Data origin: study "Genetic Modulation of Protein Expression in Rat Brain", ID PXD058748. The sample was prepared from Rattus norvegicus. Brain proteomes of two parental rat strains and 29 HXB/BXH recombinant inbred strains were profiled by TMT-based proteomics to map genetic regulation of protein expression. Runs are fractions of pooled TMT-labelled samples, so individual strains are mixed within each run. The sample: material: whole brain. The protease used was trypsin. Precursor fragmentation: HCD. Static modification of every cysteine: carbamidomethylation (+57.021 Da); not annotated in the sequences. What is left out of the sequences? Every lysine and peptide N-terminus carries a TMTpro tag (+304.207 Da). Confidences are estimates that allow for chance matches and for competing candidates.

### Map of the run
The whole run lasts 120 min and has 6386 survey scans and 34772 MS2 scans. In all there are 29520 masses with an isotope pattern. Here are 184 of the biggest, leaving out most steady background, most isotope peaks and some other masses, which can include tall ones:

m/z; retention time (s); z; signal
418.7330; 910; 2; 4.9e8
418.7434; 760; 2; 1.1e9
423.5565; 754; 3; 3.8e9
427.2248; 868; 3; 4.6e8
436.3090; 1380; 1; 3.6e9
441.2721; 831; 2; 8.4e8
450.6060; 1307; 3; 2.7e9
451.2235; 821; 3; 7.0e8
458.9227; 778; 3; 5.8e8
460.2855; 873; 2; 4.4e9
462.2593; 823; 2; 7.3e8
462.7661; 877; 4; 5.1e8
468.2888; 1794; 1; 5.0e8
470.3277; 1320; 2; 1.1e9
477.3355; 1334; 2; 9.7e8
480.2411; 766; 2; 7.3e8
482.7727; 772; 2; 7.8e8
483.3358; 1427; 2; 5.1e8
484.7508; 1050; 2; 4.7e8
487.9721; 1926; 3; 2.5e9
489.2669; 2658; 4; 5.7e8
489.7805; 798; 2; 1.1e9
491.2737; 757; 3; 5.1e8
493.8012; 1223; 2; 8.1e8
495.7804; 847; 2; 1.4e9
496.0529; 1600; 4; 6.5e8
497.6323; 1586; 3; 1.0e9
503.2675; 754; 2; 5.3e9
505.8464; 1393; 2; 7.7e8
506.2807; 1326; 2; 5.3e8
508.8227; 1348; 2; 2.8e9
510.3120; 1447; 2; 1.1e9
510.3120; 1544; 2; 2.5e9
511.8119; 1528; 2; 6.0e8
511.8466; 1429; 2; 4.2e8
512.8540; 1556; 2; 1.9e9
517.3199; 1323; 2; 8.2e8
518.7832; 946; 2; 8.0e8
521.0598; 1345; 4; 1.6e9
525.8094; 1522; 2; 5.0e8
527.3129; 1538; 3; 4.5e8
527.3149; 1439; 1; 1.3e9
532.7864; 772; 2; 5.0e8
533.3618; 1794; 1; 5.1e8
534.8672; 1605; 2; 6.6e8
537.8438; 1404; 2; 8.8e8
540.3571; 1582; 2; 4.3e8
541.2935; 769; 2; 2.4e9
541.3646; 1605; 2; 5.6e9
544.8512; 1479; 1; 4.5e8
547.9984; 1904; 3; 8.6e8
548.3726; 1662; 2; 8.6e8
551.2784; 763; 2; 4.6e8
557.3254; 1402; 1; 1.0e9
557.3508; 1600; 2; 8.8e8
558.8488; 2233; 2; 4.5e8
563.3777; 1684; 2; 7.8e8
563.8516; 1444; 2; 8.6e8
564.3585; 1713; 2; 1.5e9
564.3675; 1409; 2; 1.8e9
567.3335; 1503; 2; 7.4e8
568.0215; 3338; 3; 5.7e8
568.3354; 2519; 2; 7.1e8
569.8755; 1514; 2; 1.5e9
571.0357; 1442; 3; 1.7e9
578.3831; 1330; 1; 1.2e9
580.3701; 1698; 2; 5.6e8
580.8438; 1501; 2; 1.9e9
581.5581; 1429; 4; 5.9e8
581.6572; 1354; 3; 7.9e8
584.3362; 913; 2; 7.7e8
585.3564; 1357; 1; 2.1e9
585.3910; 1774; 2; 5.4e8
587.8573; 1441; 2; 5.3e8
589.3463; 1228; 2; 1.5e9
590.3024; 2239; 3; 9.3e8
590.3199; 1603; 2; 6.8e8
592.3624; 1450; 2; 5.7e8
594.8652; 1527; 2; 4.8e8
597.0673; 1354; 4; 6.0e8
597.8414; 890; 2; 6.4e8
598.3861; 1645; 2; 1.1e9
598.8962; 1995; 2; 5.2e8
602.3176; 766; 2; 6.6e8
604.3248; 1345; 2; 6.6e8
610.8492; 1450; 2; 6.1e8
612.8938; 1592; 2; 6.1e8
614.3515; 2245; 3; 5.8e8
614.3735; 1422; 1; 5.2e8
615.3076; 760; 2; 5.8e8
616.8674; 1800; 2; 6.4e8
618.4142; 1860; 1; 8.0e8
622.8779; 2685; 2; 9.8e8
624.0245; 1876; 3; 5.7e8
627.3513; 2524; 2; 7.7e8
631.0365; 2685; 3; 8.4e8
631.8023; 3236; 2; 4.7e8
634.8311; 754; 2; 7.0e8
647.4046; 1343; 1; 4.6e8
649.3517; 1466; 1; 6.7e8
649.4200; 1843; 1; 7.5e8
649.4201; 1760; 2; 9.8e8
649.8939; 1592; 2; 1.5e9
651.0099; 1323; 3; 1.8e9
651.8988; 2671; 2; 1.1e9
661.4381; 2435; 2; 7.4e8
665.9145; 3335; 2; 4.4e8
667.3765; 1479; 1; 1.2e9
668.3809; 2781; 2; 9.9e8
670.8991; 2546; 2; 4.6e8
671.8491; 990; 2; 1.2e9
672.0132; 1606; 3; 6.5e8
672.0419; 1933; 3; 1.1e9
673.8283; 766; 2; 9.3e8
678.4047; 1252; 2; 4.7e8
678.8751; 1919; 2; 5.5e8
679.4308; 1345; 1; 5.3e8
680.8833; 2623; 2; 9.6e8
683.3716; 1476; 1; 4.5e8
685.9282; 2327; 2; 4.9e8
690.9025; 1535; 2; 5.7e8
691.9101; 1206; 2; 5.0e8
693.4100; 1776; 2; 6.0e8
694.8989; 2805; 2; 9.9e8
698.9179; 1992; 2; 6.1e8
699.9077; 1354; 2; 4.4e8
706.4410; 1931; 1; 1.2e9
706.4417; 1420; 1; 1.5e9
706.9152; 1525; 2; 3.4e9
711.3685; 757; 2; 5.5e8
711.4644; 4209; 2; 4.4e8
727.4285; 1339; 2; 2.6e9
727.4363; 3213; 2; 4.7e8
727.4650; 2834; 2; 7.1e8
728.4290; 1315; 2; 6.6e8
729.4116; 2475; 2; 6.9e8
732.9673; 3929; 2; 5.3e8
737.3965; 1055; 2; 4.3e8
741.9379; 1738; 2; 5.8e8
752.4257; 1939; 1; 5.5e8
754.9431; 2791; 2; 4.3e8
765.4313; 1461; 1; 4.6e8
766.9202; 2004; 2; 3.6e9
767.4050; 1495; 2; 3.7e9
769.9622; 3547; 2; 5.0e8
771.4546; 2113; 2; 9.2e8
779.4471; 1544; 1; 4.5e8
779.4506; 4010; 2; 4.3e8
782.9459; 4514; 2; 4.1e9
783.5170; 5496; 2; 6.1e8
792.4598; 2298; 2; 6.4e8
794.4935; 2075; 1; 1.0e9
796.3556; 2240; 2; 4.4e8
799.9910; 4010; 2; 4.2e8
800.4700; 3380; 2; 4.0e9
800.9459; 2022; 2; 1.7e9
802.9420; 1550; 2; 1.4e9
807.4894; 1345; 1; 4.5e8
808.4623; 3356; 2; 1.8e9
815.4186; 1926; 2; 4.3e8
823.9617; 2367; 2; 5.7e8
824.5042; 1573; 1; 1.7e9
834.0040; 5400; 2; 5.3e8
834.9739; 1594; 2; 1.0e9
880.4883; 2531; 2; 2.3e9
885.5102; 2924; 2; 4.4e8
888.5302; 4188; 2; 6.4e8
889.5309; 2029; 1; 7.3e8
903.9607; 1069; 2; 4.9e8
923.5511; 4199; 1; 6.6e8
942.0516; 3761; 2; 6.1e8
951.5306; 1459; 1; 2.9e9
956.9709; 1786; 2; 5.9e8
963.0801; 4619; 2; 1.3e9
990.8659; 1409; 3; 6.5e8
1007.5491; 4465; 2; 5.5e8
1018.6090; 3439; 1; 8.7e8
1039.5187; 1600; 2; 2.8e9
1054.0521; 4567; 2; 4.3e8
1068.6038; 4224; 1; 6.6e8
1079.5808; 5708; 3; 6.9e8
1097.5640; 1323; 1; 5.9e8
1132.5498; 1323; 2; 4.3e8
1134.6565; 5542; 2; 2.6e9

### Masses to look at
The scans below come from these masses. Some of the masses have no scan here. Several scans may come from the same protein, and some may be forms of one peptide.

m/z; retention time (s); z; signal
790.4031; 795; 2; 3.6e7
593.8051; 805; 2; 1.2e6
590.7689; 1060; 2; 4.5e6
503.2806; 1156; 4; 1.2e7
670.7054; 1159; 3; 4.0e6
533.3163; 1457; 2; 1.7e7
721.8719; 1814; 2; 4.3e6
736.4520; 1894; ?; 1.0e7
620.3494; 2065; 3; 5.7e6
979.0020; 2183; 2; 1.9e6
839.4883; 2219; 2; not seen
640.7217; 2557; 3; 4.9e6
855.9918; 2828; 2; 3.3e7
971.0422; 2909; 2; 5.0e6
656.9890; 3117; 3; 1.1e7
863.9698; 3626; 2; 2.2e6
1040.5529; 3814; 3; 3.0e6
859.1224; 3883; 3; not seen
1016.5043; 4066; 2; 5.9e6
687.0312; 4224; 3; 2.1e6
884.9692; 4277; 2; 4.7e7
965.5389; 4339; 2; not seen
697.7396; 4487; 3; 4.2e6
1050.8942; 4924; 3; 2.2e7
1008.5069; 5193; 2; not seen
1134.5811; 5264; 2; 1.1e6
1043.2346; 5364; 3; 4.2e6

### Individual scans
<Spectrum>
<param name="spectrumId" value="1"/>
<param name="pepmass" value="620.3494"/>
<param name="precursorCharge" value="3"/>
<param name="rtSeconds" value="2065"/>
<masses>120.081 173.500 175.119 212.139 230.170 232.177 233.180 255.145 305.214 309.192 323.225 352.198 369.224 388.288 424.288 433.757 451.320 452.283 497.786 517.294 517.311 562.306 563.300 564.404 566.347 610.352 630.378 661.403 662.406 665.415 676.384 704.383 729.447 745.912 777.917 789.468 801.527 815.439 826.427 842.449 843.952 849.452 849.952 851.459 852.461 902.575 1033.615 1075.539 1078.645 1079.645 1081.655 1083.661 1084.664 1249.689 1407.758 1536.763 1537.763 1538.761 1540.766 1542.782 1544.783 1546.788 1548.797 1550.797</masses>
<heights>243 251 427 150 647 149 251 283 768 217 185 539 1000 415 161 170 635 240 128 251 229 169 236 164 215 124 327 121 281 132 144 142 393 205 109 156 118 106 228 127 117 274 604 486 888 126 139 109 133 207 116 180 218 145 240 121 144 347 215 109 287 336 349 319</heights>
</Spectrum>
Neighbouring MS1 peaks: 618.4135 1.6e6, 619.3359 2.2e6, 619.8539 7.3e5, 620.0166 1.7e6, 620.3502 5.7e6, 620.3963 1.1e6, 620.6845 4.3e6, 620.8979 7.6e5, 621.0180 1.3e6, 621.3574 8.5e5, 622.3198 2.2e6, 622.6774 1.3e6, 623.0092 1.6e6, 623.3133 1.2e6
Candidate peptides:
1) FGTSEMTKPPR (0.99)
Peak labels: 369.224: y3, 305.214: tag ion, 352.198: y3-17, 175.119: y1, 255.145: y2-17, 120.081: F immonium, 452.283: b1, 1407.758: y10, 517.311: y6^2, 826.427: b5, 745.912: b8^2, 424.288: a1, 1249.689: y8, 704.383: y10^2, 1033.615: y6, 902.575: y5, 610.352: b3, 801.527: y4

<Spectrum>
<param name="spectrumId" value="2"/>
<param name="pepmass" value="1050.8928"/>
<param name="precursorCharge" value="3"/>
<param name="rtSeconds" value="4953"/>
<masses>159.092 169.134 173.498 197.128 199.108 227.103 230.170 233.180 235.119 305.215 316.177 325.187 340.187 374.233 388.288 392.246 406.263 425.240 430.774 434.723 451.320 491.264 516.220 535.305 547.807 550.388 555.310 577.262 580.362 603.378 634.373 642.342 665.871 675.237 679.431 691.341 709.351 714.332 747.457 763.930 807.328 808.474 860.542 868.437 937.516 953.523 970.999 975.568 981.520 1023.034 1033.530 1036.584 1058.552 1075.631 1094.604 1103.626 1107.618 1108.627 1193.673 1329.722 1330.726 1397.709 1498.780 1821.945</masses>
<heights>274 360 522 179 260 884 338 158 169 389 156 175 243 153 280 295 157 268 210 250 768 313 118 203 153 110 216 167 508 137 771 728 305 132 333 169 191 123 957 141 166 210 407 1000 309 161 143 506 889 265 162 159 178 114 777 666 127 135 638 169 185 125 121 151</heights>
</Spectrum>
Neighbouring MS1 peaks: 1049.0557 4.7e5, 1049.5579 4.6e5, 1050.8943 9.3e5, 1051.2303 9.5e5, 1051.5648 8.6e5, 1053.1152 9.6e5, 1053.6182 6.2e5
Candidate peptides:
1) SYSPELIVHPVLDSSDAVEEVEK (0.99)
Peak labels: 868.437: b5, 981.520: b6, 1094.604: b7, 451.320: y1, 642.342: b3, 1193.673: b8, 580.362: y2, 305.215: tag ion, 679.431: y3, 937.516: y5, 665.871: b9^2, 392.246: b1, 425.240: internal PVLD, 340.187: internal PEL, 555.310: b2, 808.474: y4, 1330.726: b9, 953.523: a6, 1036.584: y6, 970.999: y15-17^2, 763.930: b11^2, 1108.627: y7 M+1, 1107.618: y7

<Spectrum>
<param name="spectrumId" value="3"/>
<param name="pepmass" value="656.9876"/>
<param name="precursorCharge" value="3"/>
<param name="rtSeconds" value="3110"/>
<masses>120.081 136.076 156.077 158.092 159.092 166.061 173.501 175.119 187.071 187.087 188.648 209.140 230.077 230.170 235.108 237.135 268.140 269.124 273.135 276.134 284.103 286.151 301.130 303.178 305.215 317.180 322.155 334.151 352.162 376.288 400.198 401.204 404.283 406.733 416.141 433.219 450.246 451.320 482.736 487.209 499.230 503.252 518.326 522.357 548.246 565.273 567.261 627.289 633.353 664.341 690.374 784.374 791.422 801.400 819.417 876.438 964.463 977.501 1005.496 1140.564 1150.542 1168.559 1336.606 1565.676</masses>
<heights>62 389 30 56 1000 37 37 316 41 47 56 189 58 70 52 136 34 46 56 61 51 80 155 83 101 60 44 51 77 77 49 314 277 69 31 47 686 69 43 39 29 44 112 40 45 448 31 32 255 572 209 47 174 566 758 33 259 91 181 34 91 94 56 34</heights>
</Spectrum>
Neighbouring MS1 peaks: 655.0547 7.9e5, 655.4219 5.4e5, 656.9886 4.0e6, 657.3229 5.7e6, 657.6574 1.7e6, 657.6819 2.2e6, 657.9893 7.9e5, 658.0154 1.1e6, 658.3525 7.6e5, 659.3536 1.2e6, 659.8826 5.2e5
Candidate peptides:
1) VNDGEWYHVDFQR (0.99)
Peak labels: 159.092: W immonium, 819.417: b5, 450.246: y3, 664.341: y5, 801.400: y6, 565.273: y4, 136.076: Y immonium, 175.119: y1, 401.204: y6^2, 404.283: b1, 964.463: y7, 633.353: b3, 690.374: b4, 209.140: internal HV-28, 1005.496: b6, 791.422: a5, 301.130: internal YH, 237.135: internal HV, 518.326: b2, 305.215: tag ion, 1168.559: b7, 1150.542: y8, 977.501: a6, 303.178: y2, 286.151: y2-17, 376.288: a1, 352.162: internal HVD, 120.081: F immonium, 276.134: internal FQ, 230.077: internal ND, 273.135: internal YH-28, 158.092: y1-17, 1336.606: y10, 400.198: internal YHV, 784.374: y6-17, 433.219: y3-17, 548.246: y4-17, 482.736: y7^2, 187.071: internal GE, 487.209: internal WYH, 1140.564: a7, 1565.676: y12, 416.141: internal NDGE, 567.261: y8-17^2, 499.230: internal HVDF

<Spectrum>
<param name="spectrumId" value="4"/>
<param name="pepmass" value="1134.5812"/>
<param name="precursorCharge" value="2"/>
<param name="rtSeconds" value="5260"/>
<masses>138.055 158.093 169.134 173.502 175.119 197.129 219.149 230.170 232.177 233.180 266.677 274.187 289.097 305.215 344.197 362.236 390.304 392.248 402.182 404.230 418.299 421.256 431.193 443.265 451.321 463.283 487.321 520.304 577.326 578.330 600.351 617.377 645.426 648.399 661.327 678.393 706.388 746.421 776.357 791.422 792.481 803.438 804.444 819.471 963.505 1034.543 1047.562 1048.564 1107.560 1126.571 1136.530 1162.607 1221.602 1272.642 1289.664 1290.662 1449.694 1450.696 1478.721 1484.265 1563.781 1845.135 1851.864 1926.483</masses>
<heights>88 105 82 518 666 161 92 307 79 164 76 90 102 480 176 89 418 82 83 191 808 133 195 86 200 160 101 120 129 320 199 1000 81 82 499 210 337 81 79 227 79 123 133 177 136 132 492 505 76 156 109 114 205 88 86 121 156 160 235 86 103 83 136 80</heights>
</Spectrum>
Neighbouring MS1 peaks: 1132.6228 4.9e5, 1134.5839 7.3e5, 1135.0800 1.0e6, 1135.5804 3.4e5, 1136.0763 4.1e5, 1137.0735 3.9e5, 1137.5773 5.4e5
Candidate peptides:
1) LCQLCQNPFGEPVFVR (0.99)
Peak labels: 617.377: y5, 418.299: b1, 175.119: y1, 1048.564: y9 M+1, 1047.562: y9, 305.215: tag ion, 390.304: a1, 706.388: b3, 578.330: b2, 678.393: a3, 1221.602: b7, 600.351: y5-17, 431.193: internal PFGE, 404.230: y3-17, 819.471: b4, 344.197: internal PVF, 197.129: internal PV, 1450.696: y12 M+1, 1449.694: y12, 421.256: y3, 803.438: y7, 1290.662: y11 M+1, 158.093: y1-17, 289.097: internal CQ, 274.187: y2, 1272.642: y11-17, 443.265: internal PVFV, 1289.664: y11, 402.182: internal CQL, 169.134: internal PV-28, 746.421: y6, 1107.560: b6

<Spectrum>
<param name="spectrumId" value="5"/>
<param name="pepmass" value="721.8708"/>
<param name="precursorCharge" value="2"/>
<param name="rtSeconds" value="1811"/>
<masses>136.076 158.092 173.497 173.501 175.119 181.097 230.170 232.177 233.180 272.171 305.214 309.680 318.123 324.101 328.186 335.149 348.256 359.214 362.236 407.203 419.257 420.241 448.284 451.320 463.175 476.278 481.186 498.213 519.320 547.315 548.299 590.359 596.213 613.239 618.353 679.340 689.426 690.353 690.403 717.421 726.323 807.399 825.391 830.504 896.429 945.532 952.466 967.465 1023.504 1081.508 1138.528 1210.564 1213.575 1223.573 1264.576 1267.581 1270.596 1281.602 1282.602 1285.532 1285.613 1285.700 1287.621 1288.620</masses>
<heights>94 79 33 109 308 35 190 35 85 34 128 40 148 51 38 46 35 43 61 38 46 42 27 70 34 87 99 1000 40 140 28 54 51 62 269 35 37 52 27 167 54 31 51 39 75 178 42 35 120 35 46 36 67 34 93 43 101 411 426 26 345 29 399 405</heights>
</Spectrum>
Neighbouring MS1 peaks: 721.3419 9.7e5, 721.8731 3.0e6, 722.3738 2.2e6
Candidate peptides:
1) GNAAVLDYCR (0.99)
Peak labels: 498.213: y3, 175.119: y1, 618.353: b4, 945.532: b7, 717.421: b5, 318.123: y2-17, 547.315: b3, 305.214: tag ion, 481.186: y3-17, 136.076: Y immonium, 476.278: b2, 158.092: y1-17, 896.429: y7, 613.239: y4, 362.236: b1, 590.359: a4, 726.323: y5, 596.213: y4-17, 324.101: internal YC, 825.391: y6, 335.149: y2, 519.320: a3, 830.504: b6, 328.186: internal VLD, 689.426: a5, 1081.508: y9, 967.465: y8, 448.284: a2

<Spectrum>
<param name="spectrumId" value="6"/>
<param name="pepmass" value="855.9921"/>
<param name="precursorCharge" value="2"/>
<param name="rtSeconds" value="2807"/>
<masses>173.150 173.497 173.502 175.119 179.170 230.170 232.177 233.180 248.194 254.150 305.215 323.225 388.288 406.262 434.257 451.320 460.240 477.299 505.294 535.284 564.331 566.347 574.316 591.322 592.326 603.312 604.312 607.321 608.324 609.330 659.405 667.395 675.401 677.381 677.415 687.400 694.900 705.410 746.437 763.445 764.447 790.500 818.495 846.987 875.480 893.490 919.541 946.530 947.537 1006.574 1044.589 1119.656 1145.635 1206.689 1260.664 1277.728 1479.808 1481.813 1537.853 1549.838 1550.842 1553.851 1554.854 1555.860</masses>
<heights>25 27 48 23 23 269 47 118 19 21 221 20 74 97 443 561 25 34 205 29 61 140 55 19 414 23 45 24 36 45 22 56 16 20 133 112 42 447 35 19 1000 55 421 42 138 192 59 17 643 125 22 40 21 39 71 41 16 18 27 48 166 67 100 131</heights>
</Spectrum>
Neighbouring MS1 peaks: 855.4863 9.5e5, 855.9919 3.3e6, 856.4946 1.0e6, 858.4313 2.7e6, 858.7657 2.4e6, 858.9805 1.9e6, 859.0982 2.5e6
Candidate peptides:
1) EASLLEPTDK (0.99)
Peak labels: 764.447: y4, 947.537: b6, 451.320: y1, 705.410: b4, 434.257: b1, 818.495: b5, 592.326: b3, 305.215: tag ion, 505.294: b2, 893.490: y5, 566.347: y2, 875.480: y5-18, 677.415: a4, 1006.574: y6, 687.400: b4-18, 406.262: a1, 1260.664: b9, 564.331: a3, 919.541: a6, 667.395: y3, 574.316: b3-18, 790.500: a5, 846.987: p-18^2, 1277.728: y9, 1119.656: y7, 1206.689: y8, 746.437: y4-18, 477.299: a2, 1044.589: b7, 1145.635: b8

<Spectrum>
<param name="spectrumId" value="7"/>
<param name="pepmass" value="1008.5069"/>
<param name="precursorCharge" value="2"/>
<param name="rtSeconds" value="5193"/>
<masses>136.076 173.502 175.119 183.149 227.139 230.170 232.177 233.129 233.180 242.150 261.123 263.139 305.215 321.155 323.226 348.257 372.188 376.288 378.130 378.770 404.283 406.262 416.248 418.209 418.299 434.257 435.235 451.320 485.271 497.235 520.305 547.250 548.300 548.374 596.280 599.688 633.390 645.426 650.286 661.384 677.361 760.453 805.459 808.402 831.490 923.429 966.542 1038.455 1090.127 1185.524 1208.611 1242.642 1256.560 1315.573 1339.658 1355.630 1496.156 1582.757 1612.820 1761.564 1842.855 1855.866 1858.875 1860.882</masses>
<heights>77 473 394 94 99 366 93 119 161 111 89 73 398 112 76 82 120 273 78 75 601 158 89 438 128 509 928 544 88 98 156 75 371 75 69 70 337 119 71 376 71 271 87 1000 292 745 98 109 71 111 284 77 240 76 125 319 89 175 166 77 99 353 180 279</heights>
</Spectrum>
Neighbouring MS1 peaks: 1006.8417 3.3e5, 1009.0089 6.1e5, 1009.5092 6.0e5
Candidate peptides:
1) ENIVAFDDMIEPYR (0.99)
Peak labels: 808.402: y6, 435.235: y3, 923.429: y7, 434.257: b1, 418.209: y3-17, 305.215: tag ion, 175.119: y1, 661.384: b3, 548.300: b2, 633.390: a3, 1355.630: y11, 831.490: b5, 1208.611: b8, 760.453: b4, 1256.560: y10, 1582.757: y13, 406.262: a1, 520.305: a2, 1339.658: b9, 233.129: internal PY-28, 321.155: y2-17, 1185.524: y9, 1038.455: y8, 261.123: internal PY, 378.130: internal FDD, 136.076: Y immonium, 547.250: y4-17, 677.361: y5

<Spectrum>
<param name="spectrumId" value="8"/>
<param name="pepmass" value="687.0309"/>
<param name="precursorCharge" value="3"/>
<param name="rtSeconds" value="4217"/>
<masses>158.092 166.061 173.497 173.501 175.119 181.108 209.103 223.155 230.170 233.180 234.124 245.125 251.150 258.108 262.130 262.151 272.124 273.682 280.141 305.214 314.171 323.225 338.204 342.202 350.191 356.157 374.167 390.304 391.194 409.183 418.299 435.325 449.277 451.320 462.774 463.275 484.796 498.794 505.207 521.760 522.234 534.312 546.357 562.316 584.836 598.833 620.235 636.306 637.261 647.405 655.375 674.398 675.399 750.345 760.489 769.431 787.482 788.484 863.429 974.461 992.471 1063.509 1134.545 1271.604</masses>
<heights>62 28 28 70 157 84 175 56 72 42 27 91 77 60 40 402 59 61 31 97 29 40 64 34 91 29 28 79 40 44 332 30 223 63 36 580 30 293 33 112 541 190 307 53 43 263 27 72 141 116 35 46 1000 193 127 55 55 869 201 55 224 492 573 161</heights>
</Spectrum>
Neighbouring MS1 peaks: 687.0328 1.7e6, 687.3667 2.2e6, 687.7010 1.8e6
Candidate peptides:
1) IQELHAAEILDMESR (0.99)
Peak labels: 675.399: b3, 788.484: b4, 463.275: b5^2, 1134.545: y10, 522.234: y4, 1063.509: y9, 262.151: y2, 418.299: b1, 546.357: b2, 498.794: b6^2, 598.833: b8^2, 992.471: y8, 863.429: y7, 750.345: y6, 534.312: b7^2, 209.103: internal HA, 1271.604: y11, 175.119: y1, 637.261: y5, 760.489: a4, 647.405: a3, 305.214: tag ion, 245.125: y2-17, 181.108: internal HA-28, 390.304: a1, 251.150: internal LH, 636.306: y11^2, 158.092: y1-17, 258.108: internal QE, 272.124: internal AAE, 223.155: internal LH-28, 769.431: b11^2, 974.461: y8-18, 409.183: internal HAAE, 391.194: y3, 655.375: b9^2, 342.202: internal ILD, 505.207: y4-17, 280.141: internal HAA, 314.171: internal AEI, 374.167: y3-17, 620.235: y5-17

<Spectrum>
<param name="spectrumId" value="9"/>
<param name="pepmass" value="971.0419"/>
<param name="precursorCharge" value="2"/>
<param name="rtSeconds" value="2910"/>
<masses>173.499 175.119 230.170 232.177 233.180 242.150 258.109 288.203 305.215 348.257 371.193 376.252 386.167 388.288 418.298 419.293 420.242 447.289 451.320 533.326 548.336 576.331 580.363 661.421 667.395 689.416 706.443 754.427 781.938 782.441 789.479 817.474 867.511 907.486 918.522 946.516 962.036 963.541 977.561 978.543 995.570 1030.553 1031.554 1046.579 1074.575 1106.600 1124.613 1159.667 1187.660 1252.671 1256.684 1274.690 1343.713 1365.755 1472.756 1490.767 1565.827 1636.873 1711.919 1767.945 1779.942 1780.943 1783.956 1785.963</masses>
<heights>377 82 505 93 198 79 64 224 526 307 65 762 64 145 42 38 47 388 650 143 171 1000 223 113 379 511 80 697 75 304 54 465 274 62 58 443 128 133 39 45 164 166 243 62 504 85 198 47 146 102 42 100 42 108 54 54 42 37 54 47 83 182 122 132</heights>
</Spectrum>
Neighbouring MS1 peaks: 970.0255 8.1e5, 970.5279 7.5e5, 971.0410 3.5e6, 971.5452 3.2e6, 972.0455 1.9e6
Candidate peptides:
1) AAELQEQLSSEK (0.99)
Peak labels: 576.331: b3, 376.252: b1, 754.427: y4, 451.320: y1, 305.215: tag ion, 689.416: b4, 1074.575: b7, 817.474: b5, 946.516: b6, 447.289: b2, 667.395: y3, 348.257: a1, 867.511: y5, 580.363: y2, 1124.613: y7, 548.336: a3, 995.570: y6, 1187.660: b8, 962.036: p-18^2, 661.421: a4, 1365.755: y9, 1252.671: y8, 1274.690: b9, 1106.600: y7-18, 242.150: internal LQ, 371.193: internal ELQ, 258.109: internal QE, 386.167: internal QEQ, 1046.579: a7, 918.522: a6, 789.479: a5, 1472.756: b11-18, 1490.767: b11, 1159.667: a8, 978.543: y6-17, 1565.827: y11, 1343.713: b10-18, 1256.684: b9-18, 977.561: y6-18, 419.293: a2

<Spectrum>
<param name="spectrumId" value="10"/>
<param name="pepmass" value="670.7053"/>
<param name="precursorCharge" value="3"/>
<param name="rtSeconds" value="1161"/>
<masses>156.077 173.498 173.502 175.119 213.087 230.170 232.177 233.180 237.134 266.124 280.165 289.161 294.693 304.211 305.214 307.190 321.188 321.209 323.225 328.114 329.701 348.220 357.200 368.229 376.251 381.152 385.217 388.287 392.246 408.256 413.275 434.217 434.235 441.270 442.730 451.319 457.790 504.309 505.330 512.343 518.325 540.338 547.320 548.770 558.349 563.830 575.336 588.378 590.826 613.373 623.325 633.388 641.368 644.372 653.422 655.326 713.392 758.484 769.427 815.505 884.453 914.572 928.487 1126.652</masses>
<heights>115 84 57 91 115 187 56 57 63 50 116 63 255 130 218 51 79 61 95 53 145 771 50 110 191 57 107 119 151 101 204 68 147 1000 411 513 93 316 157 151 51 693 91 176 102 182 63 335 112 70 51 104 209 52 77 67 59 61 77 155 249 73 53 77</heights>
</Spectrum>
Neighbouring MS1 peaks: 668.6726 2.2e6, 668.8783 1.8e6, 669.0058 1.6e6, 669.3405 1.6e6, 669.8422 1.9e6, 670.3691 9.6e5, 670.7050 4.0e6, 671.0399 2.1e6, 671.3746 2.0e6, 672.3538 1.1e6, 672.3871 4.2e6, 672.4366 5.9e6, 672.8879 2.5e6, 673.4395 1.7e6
Candidate peptides:
1) AQHQDPDVGGLHK (0.99)
Peak labels: 451.319: y1, 442.730: b5^2, 588.378: y2, 504.309: b2, 294.693: y2^2, 884.453: b5, 305.214: tag ion, 641.368: b3, 376.251: b1, 563.830: y8^2, 548.770: b7^2, 815.505: y5, 385.217: b4^2, 408.256: y5^2, 457.790: y6^2, 321.188: b3^2, 1126.652: y8, 769.427: b4, 914.572: y6, 613.373: a3, 434.217: b5-17^2, 655.326: b10^2, 758.484: y4, 381.152: internal HQD, 328.114: internal DPD

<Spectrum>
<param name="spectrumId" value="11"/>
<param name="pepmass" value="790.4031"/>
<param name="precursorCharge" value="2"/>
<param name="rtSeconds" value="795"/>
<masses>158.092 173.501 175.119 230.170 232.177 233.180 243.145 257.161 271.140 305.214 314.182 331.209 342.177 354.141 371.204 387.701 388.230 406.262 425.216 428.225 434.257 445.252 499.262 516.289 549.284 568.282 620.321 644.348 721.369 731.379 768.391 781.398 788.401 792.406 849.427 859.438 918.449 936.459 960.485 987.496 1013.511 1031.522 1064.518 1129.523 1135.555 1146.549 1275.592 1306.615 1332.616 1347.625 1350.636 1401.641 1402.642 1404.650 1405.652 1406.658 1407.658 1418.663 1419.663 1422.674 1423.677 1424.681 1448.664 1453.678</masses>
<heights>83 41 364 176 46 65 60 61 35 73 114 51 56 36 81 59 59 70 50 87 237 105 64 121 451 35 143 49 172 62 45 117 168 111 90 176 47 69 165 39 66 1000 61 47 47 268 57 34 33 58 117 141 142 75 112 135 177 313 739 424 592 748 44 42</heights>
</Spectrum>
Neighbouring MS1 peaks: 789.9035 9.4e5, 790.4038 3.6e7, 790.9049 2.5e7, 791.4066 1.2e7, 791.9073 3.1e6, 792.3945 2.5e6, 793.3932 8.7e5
Candidate peptides:
1) EDATAGSQAGGGVR (0.99)
Peak labels: 1031.522: y12, 549.284: b2, 175.119: y1, 1146.549: y13, 434.257: b1, 859.438: y10, 721.369: b4, 788.401: y9, 960.485: y11, 620.321: b3, 516.289: y6, 781.398: p-18^2, 314.182: y3-17, 792.406: b5, 445.252: y5, 849.427: b6, 428.225: y5-17, 158.092: y1-17, 371.204: y4-17, 305.214: tag ion, 406.262: a1, 936.459: b7, 1013.511: y12-18, 499.262: y6-17, 731.379: y8, 1064.518: b8, 257.161: y2-17, 388.230: y4, 331.209: y3, 644.348: y7, 1135.555: b9, 1129.523: y13-17, 918.449: b7-18, 271.140: internal GGGV, 1306.615: b12

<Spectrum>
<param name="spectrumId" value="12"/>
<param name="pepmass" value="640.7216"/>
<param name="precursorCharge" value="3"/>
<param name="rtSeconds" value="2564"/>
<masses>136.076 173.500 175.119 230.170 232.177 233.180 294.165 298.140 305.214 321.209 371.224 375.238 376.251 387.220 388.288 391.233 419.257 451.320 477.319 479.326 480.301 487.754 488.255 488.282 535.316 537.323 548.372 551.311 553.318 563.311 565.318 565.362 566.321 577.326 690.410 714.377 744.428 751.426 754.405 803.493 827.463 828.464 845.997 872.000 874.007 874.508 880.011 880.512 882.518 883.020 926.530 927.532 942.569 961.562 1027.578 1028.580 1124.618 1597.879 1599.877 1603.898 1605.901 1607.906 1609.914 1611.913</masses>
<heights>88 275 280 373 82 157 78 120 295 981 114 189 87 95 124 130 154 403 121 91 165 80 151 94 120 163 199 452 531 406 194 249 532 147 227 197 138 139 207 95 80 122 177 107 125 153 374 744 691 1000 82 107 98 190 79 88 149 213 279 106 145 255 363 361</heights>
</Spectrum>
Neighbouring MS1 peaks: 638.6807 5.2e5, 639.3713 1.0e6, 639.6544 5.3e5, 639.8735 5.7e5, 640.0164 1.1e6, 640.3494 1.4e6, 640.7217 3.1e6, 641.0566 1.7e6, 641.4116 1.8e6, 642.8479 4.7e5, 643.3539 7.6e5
Candidate peptides:
1) NASLIRPLGEGGK (0.90)
Peak labels: 451.320: y1, 305.214: tag ion, 565.362: y3, 690.410: b4, 961.562: y7, 480.301: b6^2, 419.257: b1, 577.326: b3, 751.426: y5, 942.569: b6-17, 803.493: b5

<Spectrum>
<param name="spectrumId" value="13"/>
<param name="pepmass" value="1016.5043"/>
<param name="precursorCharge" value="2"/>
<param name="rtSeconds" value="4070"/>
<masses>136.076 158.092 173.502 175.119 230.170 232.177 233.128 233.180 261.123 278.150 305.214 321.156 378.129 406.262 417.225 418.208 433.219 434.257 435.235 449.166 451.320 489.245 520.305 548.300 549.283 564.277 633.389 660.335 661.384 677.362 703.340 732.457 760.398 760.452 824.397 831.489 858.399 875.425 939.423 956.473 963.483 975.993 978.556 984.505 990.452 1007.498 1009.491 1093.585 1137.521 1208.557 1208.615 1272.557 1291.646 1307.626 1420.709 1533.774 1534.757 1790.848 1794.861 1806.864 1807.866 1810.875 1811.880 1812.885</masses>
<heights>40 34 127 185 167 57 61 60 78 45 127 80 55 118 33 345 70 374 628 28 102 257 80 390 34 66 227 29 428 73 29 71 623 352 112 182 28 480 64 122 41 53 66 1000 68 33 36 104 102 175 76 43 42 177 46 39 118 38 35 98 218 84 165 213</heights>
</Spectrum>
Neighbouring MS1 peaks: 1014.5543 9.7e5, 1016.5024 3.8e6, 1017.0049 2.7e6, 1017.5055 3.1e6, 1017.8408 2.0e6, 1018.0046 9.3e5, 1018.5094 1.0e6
Relative to scan 7, the neutral mass is about 15.99 Da heavier. Recurring here: that scan's b2, b3, b4, b5, b8, y1, y3 and y5. Moved by the same mass: that scan's y6 to 824.397, y7 to 939.423, y10 to 1272.557.
Candidate peptides:
1) ENIVAFDDM[Oxidation]IEPYR (0.99)
Peak labels: 984.505: p-64^2, 435.235: y3, 760.398: y6-64, 875.425: y7-64, 661.384: b3, 548.300: b2, 434.257: b1, 760.452: b4, 418.208: y3-17, 633.389: a3, 175.119: y1, 831.489: b5, 1307.626: y11-64, 1208.557: y10-64, 305.214: tag ion, 1534.757: y13-64, 406.262: a1, 824.397: y6, 1093.585: b7, 1137.521: y9-64, 321.156: y2-17, 520.305: a2, 261.123: internal PY, 1208.615: b8, 677.362: y5, 732.457: a4, 990.452: y8-64, 978.556: b6, 564.277: y4, 939.423: y7, 233.128: internal PY-28, 378.129: internal FDD, 1420.709: y12-64, 1272.557: y10, 1291.646: b9-64, 136.076: Y immonium, 1533.774: b11-64, 158.092: y1-17, 1007.498: p-18^2, 417.225: y3-18, 660.335: y5-17, 449.166: internal AFDD

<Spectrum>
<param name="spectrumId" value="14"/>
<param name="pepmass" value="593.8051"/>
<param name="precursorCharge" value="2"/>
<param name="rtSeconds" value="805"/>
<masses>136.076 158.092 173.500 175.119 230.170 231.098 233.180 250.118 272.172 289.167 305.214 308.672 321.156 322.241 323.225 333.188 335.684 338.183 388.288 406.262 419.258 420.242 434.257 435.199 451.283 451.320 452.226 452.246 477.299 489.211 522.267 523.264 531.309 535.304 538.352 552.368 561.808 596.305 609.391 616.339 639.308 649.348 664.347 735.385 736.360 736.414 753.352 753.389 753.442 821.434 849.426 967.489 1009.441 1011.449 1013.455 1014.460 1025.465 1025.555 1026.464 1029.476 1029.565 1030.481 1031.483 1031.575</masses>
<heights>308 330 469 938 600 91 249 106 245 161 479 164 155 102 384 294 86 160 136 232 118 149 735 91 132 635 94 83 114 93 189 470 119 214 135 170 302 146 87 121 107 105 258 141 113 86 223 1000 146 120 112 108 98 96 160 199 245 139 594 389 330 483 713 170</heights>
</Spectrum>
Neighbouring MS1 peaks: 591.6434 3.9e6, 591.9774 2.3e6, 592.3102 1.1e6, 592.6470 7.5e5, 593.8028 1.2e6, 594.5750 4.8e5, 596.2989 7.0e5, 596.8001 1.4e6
Candidate peptides:
1) ETEANYR (0.99)
Peak labels: 175.119: y1, 434.257: b1, 305.214: tag ion, 523.264: y4, 158.092: y1-17, 136.076: Y immonium, 664.347: b3, 406.262: a1, 753.352: y6, 535.304: b2, 338.183: y2, 321.156: y2-17, 735.385: b4, 821.434: a5, 849.426: b5, 452.226: y3, 435.199: y3-17

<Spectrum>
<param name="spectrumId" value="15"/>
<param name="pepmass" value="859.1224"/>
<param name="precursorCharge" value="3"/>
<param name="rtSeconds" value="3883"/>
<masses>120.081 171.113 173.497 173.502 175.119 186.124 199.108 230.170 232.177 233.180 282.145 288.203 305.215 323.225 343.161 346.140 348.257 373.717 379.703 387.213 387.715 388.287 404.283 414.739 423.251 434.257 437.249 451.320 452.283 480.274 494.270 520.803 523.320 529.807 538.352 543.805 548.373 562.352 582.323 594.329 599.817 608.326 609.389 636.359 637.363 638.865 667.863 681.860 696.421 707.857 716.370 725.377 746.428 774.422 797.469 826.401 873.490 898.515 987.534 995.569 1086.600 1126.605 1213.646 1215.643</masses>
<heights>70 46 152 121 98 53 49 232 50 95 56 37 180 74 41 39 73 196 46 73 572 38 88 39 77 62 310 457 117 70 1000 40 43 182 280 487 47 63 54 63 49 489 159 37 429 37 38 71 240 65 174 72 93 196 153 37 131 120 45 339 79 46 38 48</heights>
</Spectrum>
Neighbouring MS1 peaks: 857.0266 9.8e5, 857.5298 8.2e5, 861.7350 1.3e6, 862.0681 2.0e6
Candidate peptides:
1) FANHVNVEFSMPTTSASK (0.99)
Peak labels: 494.270: b6^2, 387.715: b4^2, 608.326: b8^2, 543.805: b7^2, 451.320: y1, 637.363: b3, 995.569: y7, 437.249: b5^2, 538.352: y2, 696.421: y4, 774.422: b4, 305.215: tag ion, 716.370: b10-18^2, 609.389: y3, 797.469: y5, 873.490: b5, 898.515: y6, 452.283: b1, 746.428: a4, 1086.600: b7, 725.377: b10^2, 681.860: b9^2, 120.081: F immonium, 199.108: internal PT, 599.817: b8-17^2, 1215.643: b8, 1126.605: y8, 171.113: internal PT-28, 987.534: b6, 523.320: b2, 343.161: internal NVE, 1213.646: y9

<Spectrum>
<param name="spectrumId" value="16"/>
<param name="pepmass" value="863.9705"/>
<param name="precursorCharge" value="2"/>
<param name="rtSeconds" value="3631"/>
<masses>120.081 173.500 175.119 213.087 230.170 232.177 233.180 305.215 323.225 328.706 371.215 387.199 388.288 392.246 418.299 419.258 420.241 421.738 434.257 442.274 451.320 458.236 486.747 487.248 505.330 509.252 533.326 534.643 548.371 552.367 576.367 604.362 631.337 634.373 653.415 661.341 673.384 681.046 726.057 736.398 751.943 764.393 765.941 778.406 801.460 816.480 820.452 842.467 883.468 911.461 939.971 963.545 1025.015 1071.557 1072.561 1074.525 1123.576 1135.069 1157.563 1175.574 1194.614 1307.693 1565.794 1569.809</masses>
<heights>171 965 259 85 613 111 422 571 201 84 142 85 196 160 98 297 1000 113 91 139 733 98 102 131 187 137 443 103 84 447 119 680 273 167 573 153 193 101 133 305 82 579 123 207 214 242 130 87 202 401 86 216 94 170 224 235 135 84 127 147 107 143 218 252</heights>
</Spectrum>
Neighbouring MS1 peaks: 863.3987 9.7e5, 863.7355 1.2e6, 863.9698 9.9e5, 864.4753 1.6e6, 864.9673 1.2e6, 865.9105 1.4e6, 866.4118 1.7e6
Candidate peptides:
1) DLACFYTTK (0.99)
Peak labels: 420.241: b1, 451.320: y1, 604.362: b3, 764.393: b4, 653.415: y3, 305.215: tag ion, 552.367: y2, 533.326: b2, 911.461: b5, 736.398: a4, 816.480: y4, 1074.525: b6, 963.545: y5, 883.468: a5, 505.330: a2, 120.081: F immonium, 392.246: a1, 1175.574: b7, 1307.693: y8, 1123.576: y6, 1157.563: b7-18, 576.367: a3, 1194.614: y7

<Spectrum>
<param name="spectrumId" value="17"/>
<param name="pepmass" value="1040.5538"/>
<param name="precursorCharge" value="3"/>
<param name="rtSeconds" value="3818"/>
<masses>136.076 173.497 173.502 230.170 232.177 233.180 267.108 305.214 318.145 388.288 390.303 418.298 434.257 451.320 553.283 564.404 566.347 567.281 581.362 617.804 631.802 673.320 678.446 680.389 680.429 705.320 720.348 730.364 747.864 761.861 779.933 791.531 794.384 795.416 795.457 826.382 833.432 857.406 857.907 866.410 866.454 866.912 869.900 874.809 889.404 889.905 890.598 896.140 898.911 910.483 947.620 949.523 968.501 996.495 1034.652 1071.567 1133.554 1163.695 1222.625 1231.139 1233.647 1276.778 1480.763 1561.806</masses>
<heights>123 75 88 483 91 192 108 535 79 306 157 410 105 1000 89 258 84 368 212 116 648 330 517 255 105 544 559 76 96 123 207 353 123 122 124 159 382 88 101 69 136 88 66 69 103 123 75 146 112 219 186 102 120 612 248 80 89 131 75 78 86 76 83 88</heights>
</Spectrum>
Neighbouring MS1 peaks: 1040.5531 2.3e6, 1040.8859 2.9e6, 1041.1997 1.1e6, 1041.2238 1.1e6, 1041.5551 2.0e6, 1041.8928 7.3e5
Candidate peptides:
1) LYVDDSEKPLEENLADNDK (0.99)
Peak labels: 451.320: y1, 305.214: tag ion, 418.298: b1, 680.389: y3, 910.483: b5, 581.362: b2, 779.933: b8^2, 390.303: a1, 866.454: y5, 795.457: b4, 136.076: Y immonium, 795.416: y4, 680.429: b3, 949.523: b11^2, 1561.806: y11, 566.347: y2, 1222.625: y8

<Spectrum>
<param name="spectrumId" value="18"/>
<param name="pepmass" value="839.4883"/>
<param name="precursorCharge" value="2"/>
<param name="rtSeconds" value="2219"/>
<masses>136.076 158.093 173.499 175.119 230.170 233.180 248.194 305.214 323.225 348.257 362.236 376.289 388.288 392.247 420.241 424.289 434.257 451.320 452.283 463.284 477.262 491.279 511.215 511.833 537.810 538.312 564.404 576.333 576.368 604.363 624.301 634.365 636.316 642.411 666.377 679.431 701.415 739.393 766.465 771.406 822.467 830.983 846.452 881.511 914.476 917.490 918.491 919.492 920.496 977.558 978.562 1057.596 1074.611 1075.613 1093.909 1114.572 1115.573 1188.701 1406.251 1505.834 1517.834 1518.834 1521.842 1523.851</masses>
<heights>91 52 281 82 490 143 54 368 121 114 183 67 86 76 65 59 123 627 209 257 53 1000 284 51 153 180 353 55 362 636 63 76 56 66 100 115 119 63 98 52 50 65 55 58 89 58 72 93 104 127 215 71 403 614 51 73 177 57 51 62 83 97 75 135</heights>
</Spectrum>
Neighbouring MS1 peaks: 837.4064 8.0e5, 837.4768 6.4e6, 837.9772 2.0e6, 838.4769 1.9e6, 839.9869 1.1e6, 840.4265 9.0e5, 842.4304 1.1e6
Candidate peptides:
1) GELPPNSDIK (0.95)
Peak labels: 491.279: b2, 604.363: b3, 451.320: y1, 1074.611: y7, 305.214: tag ion, 576.368: a3, 564.404: y2, 511.215: internal PPNSD, 463.284: a2, 362.236: b1, 538.312: y7^2 M+1, 537.810: y7^2, 977.558: y6, 701.415: b4, 679.431: y3, 766.465: y4, 1114.572: b8, 624.301: internal PPNSDI

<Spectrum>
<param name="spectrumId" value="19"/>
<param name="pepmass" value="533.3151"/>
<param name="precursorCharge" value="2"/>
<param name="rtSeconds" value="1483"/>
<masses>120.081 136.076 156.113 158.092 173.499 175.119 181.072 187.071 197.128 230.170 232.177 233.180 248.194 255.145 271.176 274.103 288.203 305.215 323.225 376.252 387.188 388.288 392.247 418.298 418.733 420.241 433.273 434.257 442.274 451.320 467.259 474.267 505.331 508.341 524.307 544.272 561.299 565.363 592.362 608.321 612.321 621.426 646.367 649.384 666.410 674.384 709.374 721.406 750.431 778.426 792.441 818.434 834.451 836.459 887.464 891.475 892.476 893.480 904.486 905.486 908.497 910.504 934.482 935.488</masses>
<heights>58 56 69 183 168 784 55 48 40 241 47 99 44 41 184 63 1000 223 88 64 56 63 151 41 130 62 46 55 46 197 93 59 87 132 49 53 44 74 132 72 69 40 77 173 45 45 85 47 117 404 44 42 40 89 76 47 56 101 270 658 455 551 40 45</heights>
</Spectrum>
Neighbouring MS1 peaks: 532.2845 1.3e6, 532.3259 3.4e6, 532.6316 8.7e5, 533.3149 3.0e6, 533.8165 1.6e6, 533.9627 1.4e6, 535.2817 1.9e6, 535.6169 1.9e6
Candidate peptides:
1) SLSGELR (0.40)
2) SLSGEIR (0.40)
3) SISGEIR (0.10)
Leucine and isoleucine cannot be told apart here.
Peak labels under the best match: 288.203: y2, 175.119: y1, 778.426: b5, 305.215: tag ion, 271.176: y2-17, 158.092: y1-17, 649.384: b4, 392.247: b1, 592.362: b3, 750.431: a5, 505.331: b2, 274.103: internal SGE, 474.267: y4, 387.188: internal LSGE, 544.272: y5-17, 524.307: p-18^2, 674.384: y6, 561.299: y5

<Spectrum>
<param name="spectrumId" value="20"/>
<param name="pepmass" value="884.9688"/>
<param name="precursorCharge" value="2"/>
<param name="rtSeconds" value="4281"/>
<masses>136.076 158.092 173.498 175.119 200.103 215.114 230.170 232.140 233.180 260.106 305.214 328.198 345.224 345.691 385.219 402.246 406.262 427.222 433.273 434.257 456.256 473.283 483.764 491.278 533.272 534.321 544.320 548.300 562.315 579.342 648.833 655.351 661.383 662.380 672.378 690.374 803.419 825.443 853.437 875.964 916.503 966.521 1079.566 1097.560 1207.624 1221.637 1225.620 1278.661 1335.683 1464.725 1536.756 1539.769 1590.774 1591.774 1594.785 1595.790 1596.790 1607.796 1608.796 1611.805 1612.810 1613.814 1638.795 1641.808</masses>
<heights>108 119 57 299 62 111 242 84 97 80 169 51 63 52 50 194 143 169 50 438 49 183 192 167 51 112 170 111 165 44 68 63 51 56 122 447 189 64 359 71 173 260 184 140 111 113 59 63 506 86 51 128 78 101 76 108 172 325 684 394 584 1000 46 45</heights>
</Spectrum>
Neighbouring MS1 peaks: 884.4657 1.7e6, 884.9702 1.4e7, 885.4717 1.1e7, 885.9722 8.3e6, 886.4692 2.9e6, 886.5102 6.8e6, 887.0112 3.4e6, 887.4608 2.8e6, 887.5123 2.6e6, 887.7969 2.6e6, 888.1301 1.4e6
Candidate peptides:
1) EGAQYLMQAAGLGR (0.99)
Peak labels: 1335.683: y13, 690.374: b4, 434.257: b1, 853.437: b5, 175.119: y1, 966.521: b6, 402.246: y4, 803.419: y8, 1079.566: y10, 473.283: y5, 916.503: y9, 544.320: y6, 305.214: tag ion, 491.278: b2, 562.315: b3, 406.262: a1, 1097.560: b7, 672.378: y7, 158.092: y1-17, 534.321: a3, 215.114: y2-17, 1207.624: y11, 136.076: Y immonium, 232.140: y2, 260.106: internal MQ, 875.964: p-18^2, 825.443: a5, 345.224: y3, 655.351: y7-17, 1278.661: y12, 200.103: internal AQ, 1225.620: b8, 662.380: a4, 328.198: y3-17, 385.219: y4-17, 456.256: y5-17

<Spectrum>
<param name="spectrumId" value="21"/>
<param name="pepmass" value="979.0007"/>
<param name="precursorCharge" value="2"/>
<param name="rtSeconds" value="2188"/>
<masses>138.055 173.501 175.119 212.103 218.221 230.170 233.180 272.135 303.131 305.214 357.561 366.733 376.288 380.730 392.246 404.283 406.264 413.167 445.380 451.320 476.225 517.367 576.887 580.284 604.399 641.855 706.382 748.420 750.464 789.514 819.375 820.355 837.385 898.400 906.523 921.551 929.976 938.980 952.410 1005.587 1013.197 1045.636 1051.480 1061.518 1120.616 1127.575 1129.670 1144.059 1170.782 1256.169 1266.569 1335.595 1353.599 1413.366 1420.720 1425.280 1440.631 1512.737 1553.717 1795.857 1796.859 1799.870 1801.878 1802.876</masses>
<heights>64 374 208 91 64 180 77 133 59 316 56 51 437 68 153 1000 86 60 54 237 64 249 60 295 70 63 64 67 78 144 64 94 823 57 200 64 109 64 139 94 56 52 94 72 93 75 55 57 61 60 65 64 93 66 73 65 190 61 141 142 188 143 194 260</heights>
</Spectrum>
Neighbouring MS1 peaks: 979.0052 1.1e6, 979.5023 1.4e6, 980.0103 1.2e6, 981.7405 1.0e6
Candidate peptides:
1) VISSSQVDQESGFNR (0.99)
Peak labels: 404.283: b1, 837.385: y7, 376.288: a1, 305.214: tag ion, 580.284: y5, 517.367: b2, 175.119: y1, 906.523: b6, 1440.631: y13, 1553.717: y14, 952.410: y8, 272.135: y2-17, 820.355: y7-17, 1005.587: b7, 1051.480: y9, 1120.616: b8, 1353.599: y12, 604.399: b3, 1266.569: y11, 819.375: y7-18, 476.225: y4-17, 1335.595: y12-18, 303.131: internal SSQ

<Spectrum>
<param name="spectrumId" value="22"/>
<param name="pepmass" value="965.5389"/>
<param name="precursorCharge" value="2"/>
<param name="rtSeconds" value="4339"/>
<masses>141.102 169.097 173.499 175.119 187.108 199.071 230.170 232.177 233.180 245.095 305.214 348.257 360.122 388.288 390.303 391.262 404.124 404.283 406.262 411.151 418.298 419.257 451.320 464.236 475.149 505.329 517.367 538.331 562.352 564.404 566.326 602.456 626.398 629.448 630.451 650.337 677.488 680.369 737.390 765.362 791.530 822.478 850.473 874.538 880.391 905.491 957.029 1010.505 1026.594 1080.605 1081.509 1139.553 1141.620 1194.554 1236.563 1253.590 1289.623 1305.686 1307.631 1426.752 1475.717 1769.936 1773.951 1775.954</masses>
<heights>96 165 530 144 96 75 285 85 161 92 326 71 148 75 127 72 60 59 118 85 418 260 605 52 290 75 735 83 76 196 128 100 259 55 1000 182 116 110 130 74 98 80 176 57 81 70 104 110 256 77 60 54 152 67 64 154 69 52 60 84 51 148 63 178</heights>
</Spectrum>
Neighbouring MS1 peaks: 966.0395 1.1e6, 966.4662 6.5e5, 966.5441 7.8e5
Candidate peptides:
1) NFNGLCENLLK (0.99)
Peak labels: 451.320: y1, 305.214: tag ion, 419.257: b1, 564.404: y2, 850.473: b5, 1253.590: b8, 737.390: b4, 566.326: b2, 677.488: y3, 680.369: b3, 1010.505: b6, 957.029: p-17^2, 791.530: y4, 538.331: a2, 822.478: a5, 1080.605: y6, 391.262: a1, 1236.563: b8-17, 404.124: internal CEN, 1139.553: b7
Looks chimeric with: TVGIDDLTGEPLIQR (2+, m/z 966.04): 175.119: y1, 505.329: b2, 562.352: b3, 626.398: y5, 905.491: b6, 1026.594: y9, 1141.620: y10, 1305.686: b10, 1426.752: y13

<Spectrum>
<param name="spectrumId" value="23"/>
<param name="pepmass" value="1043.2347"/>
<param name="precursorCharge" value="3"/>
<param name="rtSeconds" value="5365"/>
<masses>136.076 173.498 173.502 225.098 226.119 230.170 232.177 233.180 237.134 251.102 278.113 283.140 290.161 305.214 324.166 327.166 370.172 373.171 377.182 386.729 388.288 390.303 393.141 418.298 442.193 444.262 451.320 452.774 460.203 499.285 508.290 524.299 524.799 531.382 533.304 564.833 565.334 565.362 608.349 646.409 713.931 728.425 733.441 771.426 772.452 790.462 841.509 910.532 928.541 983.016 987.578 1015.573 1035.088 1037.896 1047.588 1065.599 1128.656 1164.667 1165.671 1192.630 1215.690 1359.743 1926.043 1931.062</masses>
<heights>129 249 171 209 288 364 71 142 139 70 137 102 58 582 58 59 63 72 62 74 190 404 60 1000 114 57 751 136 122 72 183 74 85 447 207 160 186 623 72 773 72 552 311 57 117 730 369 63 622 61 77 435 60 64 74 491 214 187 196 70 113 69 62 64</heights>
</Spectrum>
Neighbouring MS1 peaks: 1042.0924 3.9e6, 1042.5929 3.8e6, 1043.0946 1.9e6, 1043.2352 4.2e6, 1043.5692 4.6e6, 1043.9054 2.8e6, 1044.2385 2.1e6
Candidate peptides:
1) IIDSGPQLSGSLDYNVVHSLYNK (0.99)
Peak labels: 418.298: b1, 646.409: b3, 451.320: y1, 790.462: b5, 565.362: y2, 928.541: y5, 305.214: tag ion, 728.425: y3, 1065.599: y6, 531.382: b2, 1015.573: b7, 390.303: a1, 841.509: y4, 733.441: b4, 226.119: internal PQ, 1128.656: b8, 225.098: internal HS, 533.304: y6^2, 1165.671: y7 M+1, 1164.667: y7, 237.134: internal VH, 278.113: internal YN, 136.076: Y immonium, 772.452: b5-18, 1215.690: b9, 283.140: internal GPQ, 524.799: y6-18^2 M+1, 987.578: a7, 524.299: y6-18^2, 1047.588: y6-18, 373.171: internal IDSG, 1359.743: b11, 370.172: internal SGPQ, 910.532: y5-18, 377.182: internal YNV, 393.141: internal DYN, 324.166: internal VHS

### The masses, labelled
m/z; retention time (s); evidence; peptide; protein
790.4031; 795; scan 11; EDATAGSQAGGGVR; Slc12a2
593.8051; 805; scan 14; ETEANYR; Akap9
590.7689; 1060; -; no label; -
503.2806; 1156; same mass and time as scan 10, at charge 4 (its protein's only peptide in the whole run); AQHQDPDVGGLHK; Dnajb2 (rests on one peptide)
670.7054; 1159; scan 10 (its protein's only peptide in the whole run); AQHQDPDVGGLHK; Dnajb2 (rests on one peptide)
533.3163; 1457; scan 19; SLSGELR (I or L uncertain); Pja2
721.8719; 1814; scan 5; GNAAVLDYCR; Emc6
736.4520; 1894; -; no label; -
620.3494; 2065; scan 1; FGTSEMTKPPR; Ranbp2
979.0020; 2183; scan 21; VISSSQVDQESGFNR; Pja2
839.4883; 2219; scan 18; GELPPNSDIK; Ranbp2
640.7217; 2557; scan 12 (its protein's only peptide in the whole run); NASLIRPLGEGGK; Cog5 (rests on one peptide)
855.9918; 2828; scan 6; EASLLEPTDK; Mapt
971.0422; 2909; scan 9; AAELQEQLSSEK; Akap9
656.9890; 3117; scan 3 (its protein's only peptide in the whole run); VNDGEWYHVDFQR; Nrxn1 (rests on one peptide)
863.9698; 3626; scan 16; DLACFYTTK; Dnajc13
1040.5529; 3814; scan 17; LYVDDSEKPLEENLADNDK; Ranbp2
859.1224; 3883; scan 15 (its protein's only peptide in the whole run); FANHVNVEFSMPTTSASK; Ston2 (rests on one peptide)
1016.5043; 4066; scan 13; ENIVAFDDM[Oxidation]IEPYR; Slc12a2
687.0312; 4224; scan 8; IQELHAAEILDMESR; Akap9
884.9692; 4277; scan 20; EGAQYLMQAAGLGR; Slc12a2
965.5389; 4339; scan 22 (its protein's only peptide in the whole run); NFNGLCENLLK; C2cd5 (rests on one peptide)
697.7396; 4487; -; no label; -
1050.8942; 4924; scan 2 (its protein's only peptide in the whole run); SYSPELIVHPVLDSSDAVEEVEK; Naxd (rests on one peptide)
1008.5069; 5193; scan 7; ENIVAFDDMIEPYR; Slc12a2
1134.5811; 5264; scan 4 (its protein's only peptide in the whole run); LCQLCQNPFGEPVFVR; Tgfbrap1 (rests on one peptide)
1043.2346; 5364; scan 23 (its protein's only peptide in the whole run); IIDSGPQLSGSLDYNVVHSLYNK; Fam91a1 (rests on one peptide)

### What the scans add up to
- Scans 1, 17 and 18: 3 peptides of E3 SUMO-protein ligase RanBP2 (Ranbp2, A0A8I5YC36). These scans cover residues 1576-1586, 2453-2462 and 2586-2604 of its 3114 residues.
- Scans 7, 11, 13 and 20: 3 peptides of Solute carrier family 12 member 2 (Slc12a2, E9PTX9). These scans cover residues 40-53, 856-869 and 1090-1103 of its 1203 residues.
- Scans 8, 9 and 14: 3 peptides of A-kinase anchoring protein 9 (Akap9, A0A0G2K548). These scans cover residues 1310-1316, 2782-2796 and 3090-3101 of its 3847 residues.
- Scans 19 and 21: 2 peptides of E3 ubiquitin-protein ligase Praja-2 (Pja2, Q63364). These scans cover residues 220-226 and 318-332 of its 707 residues.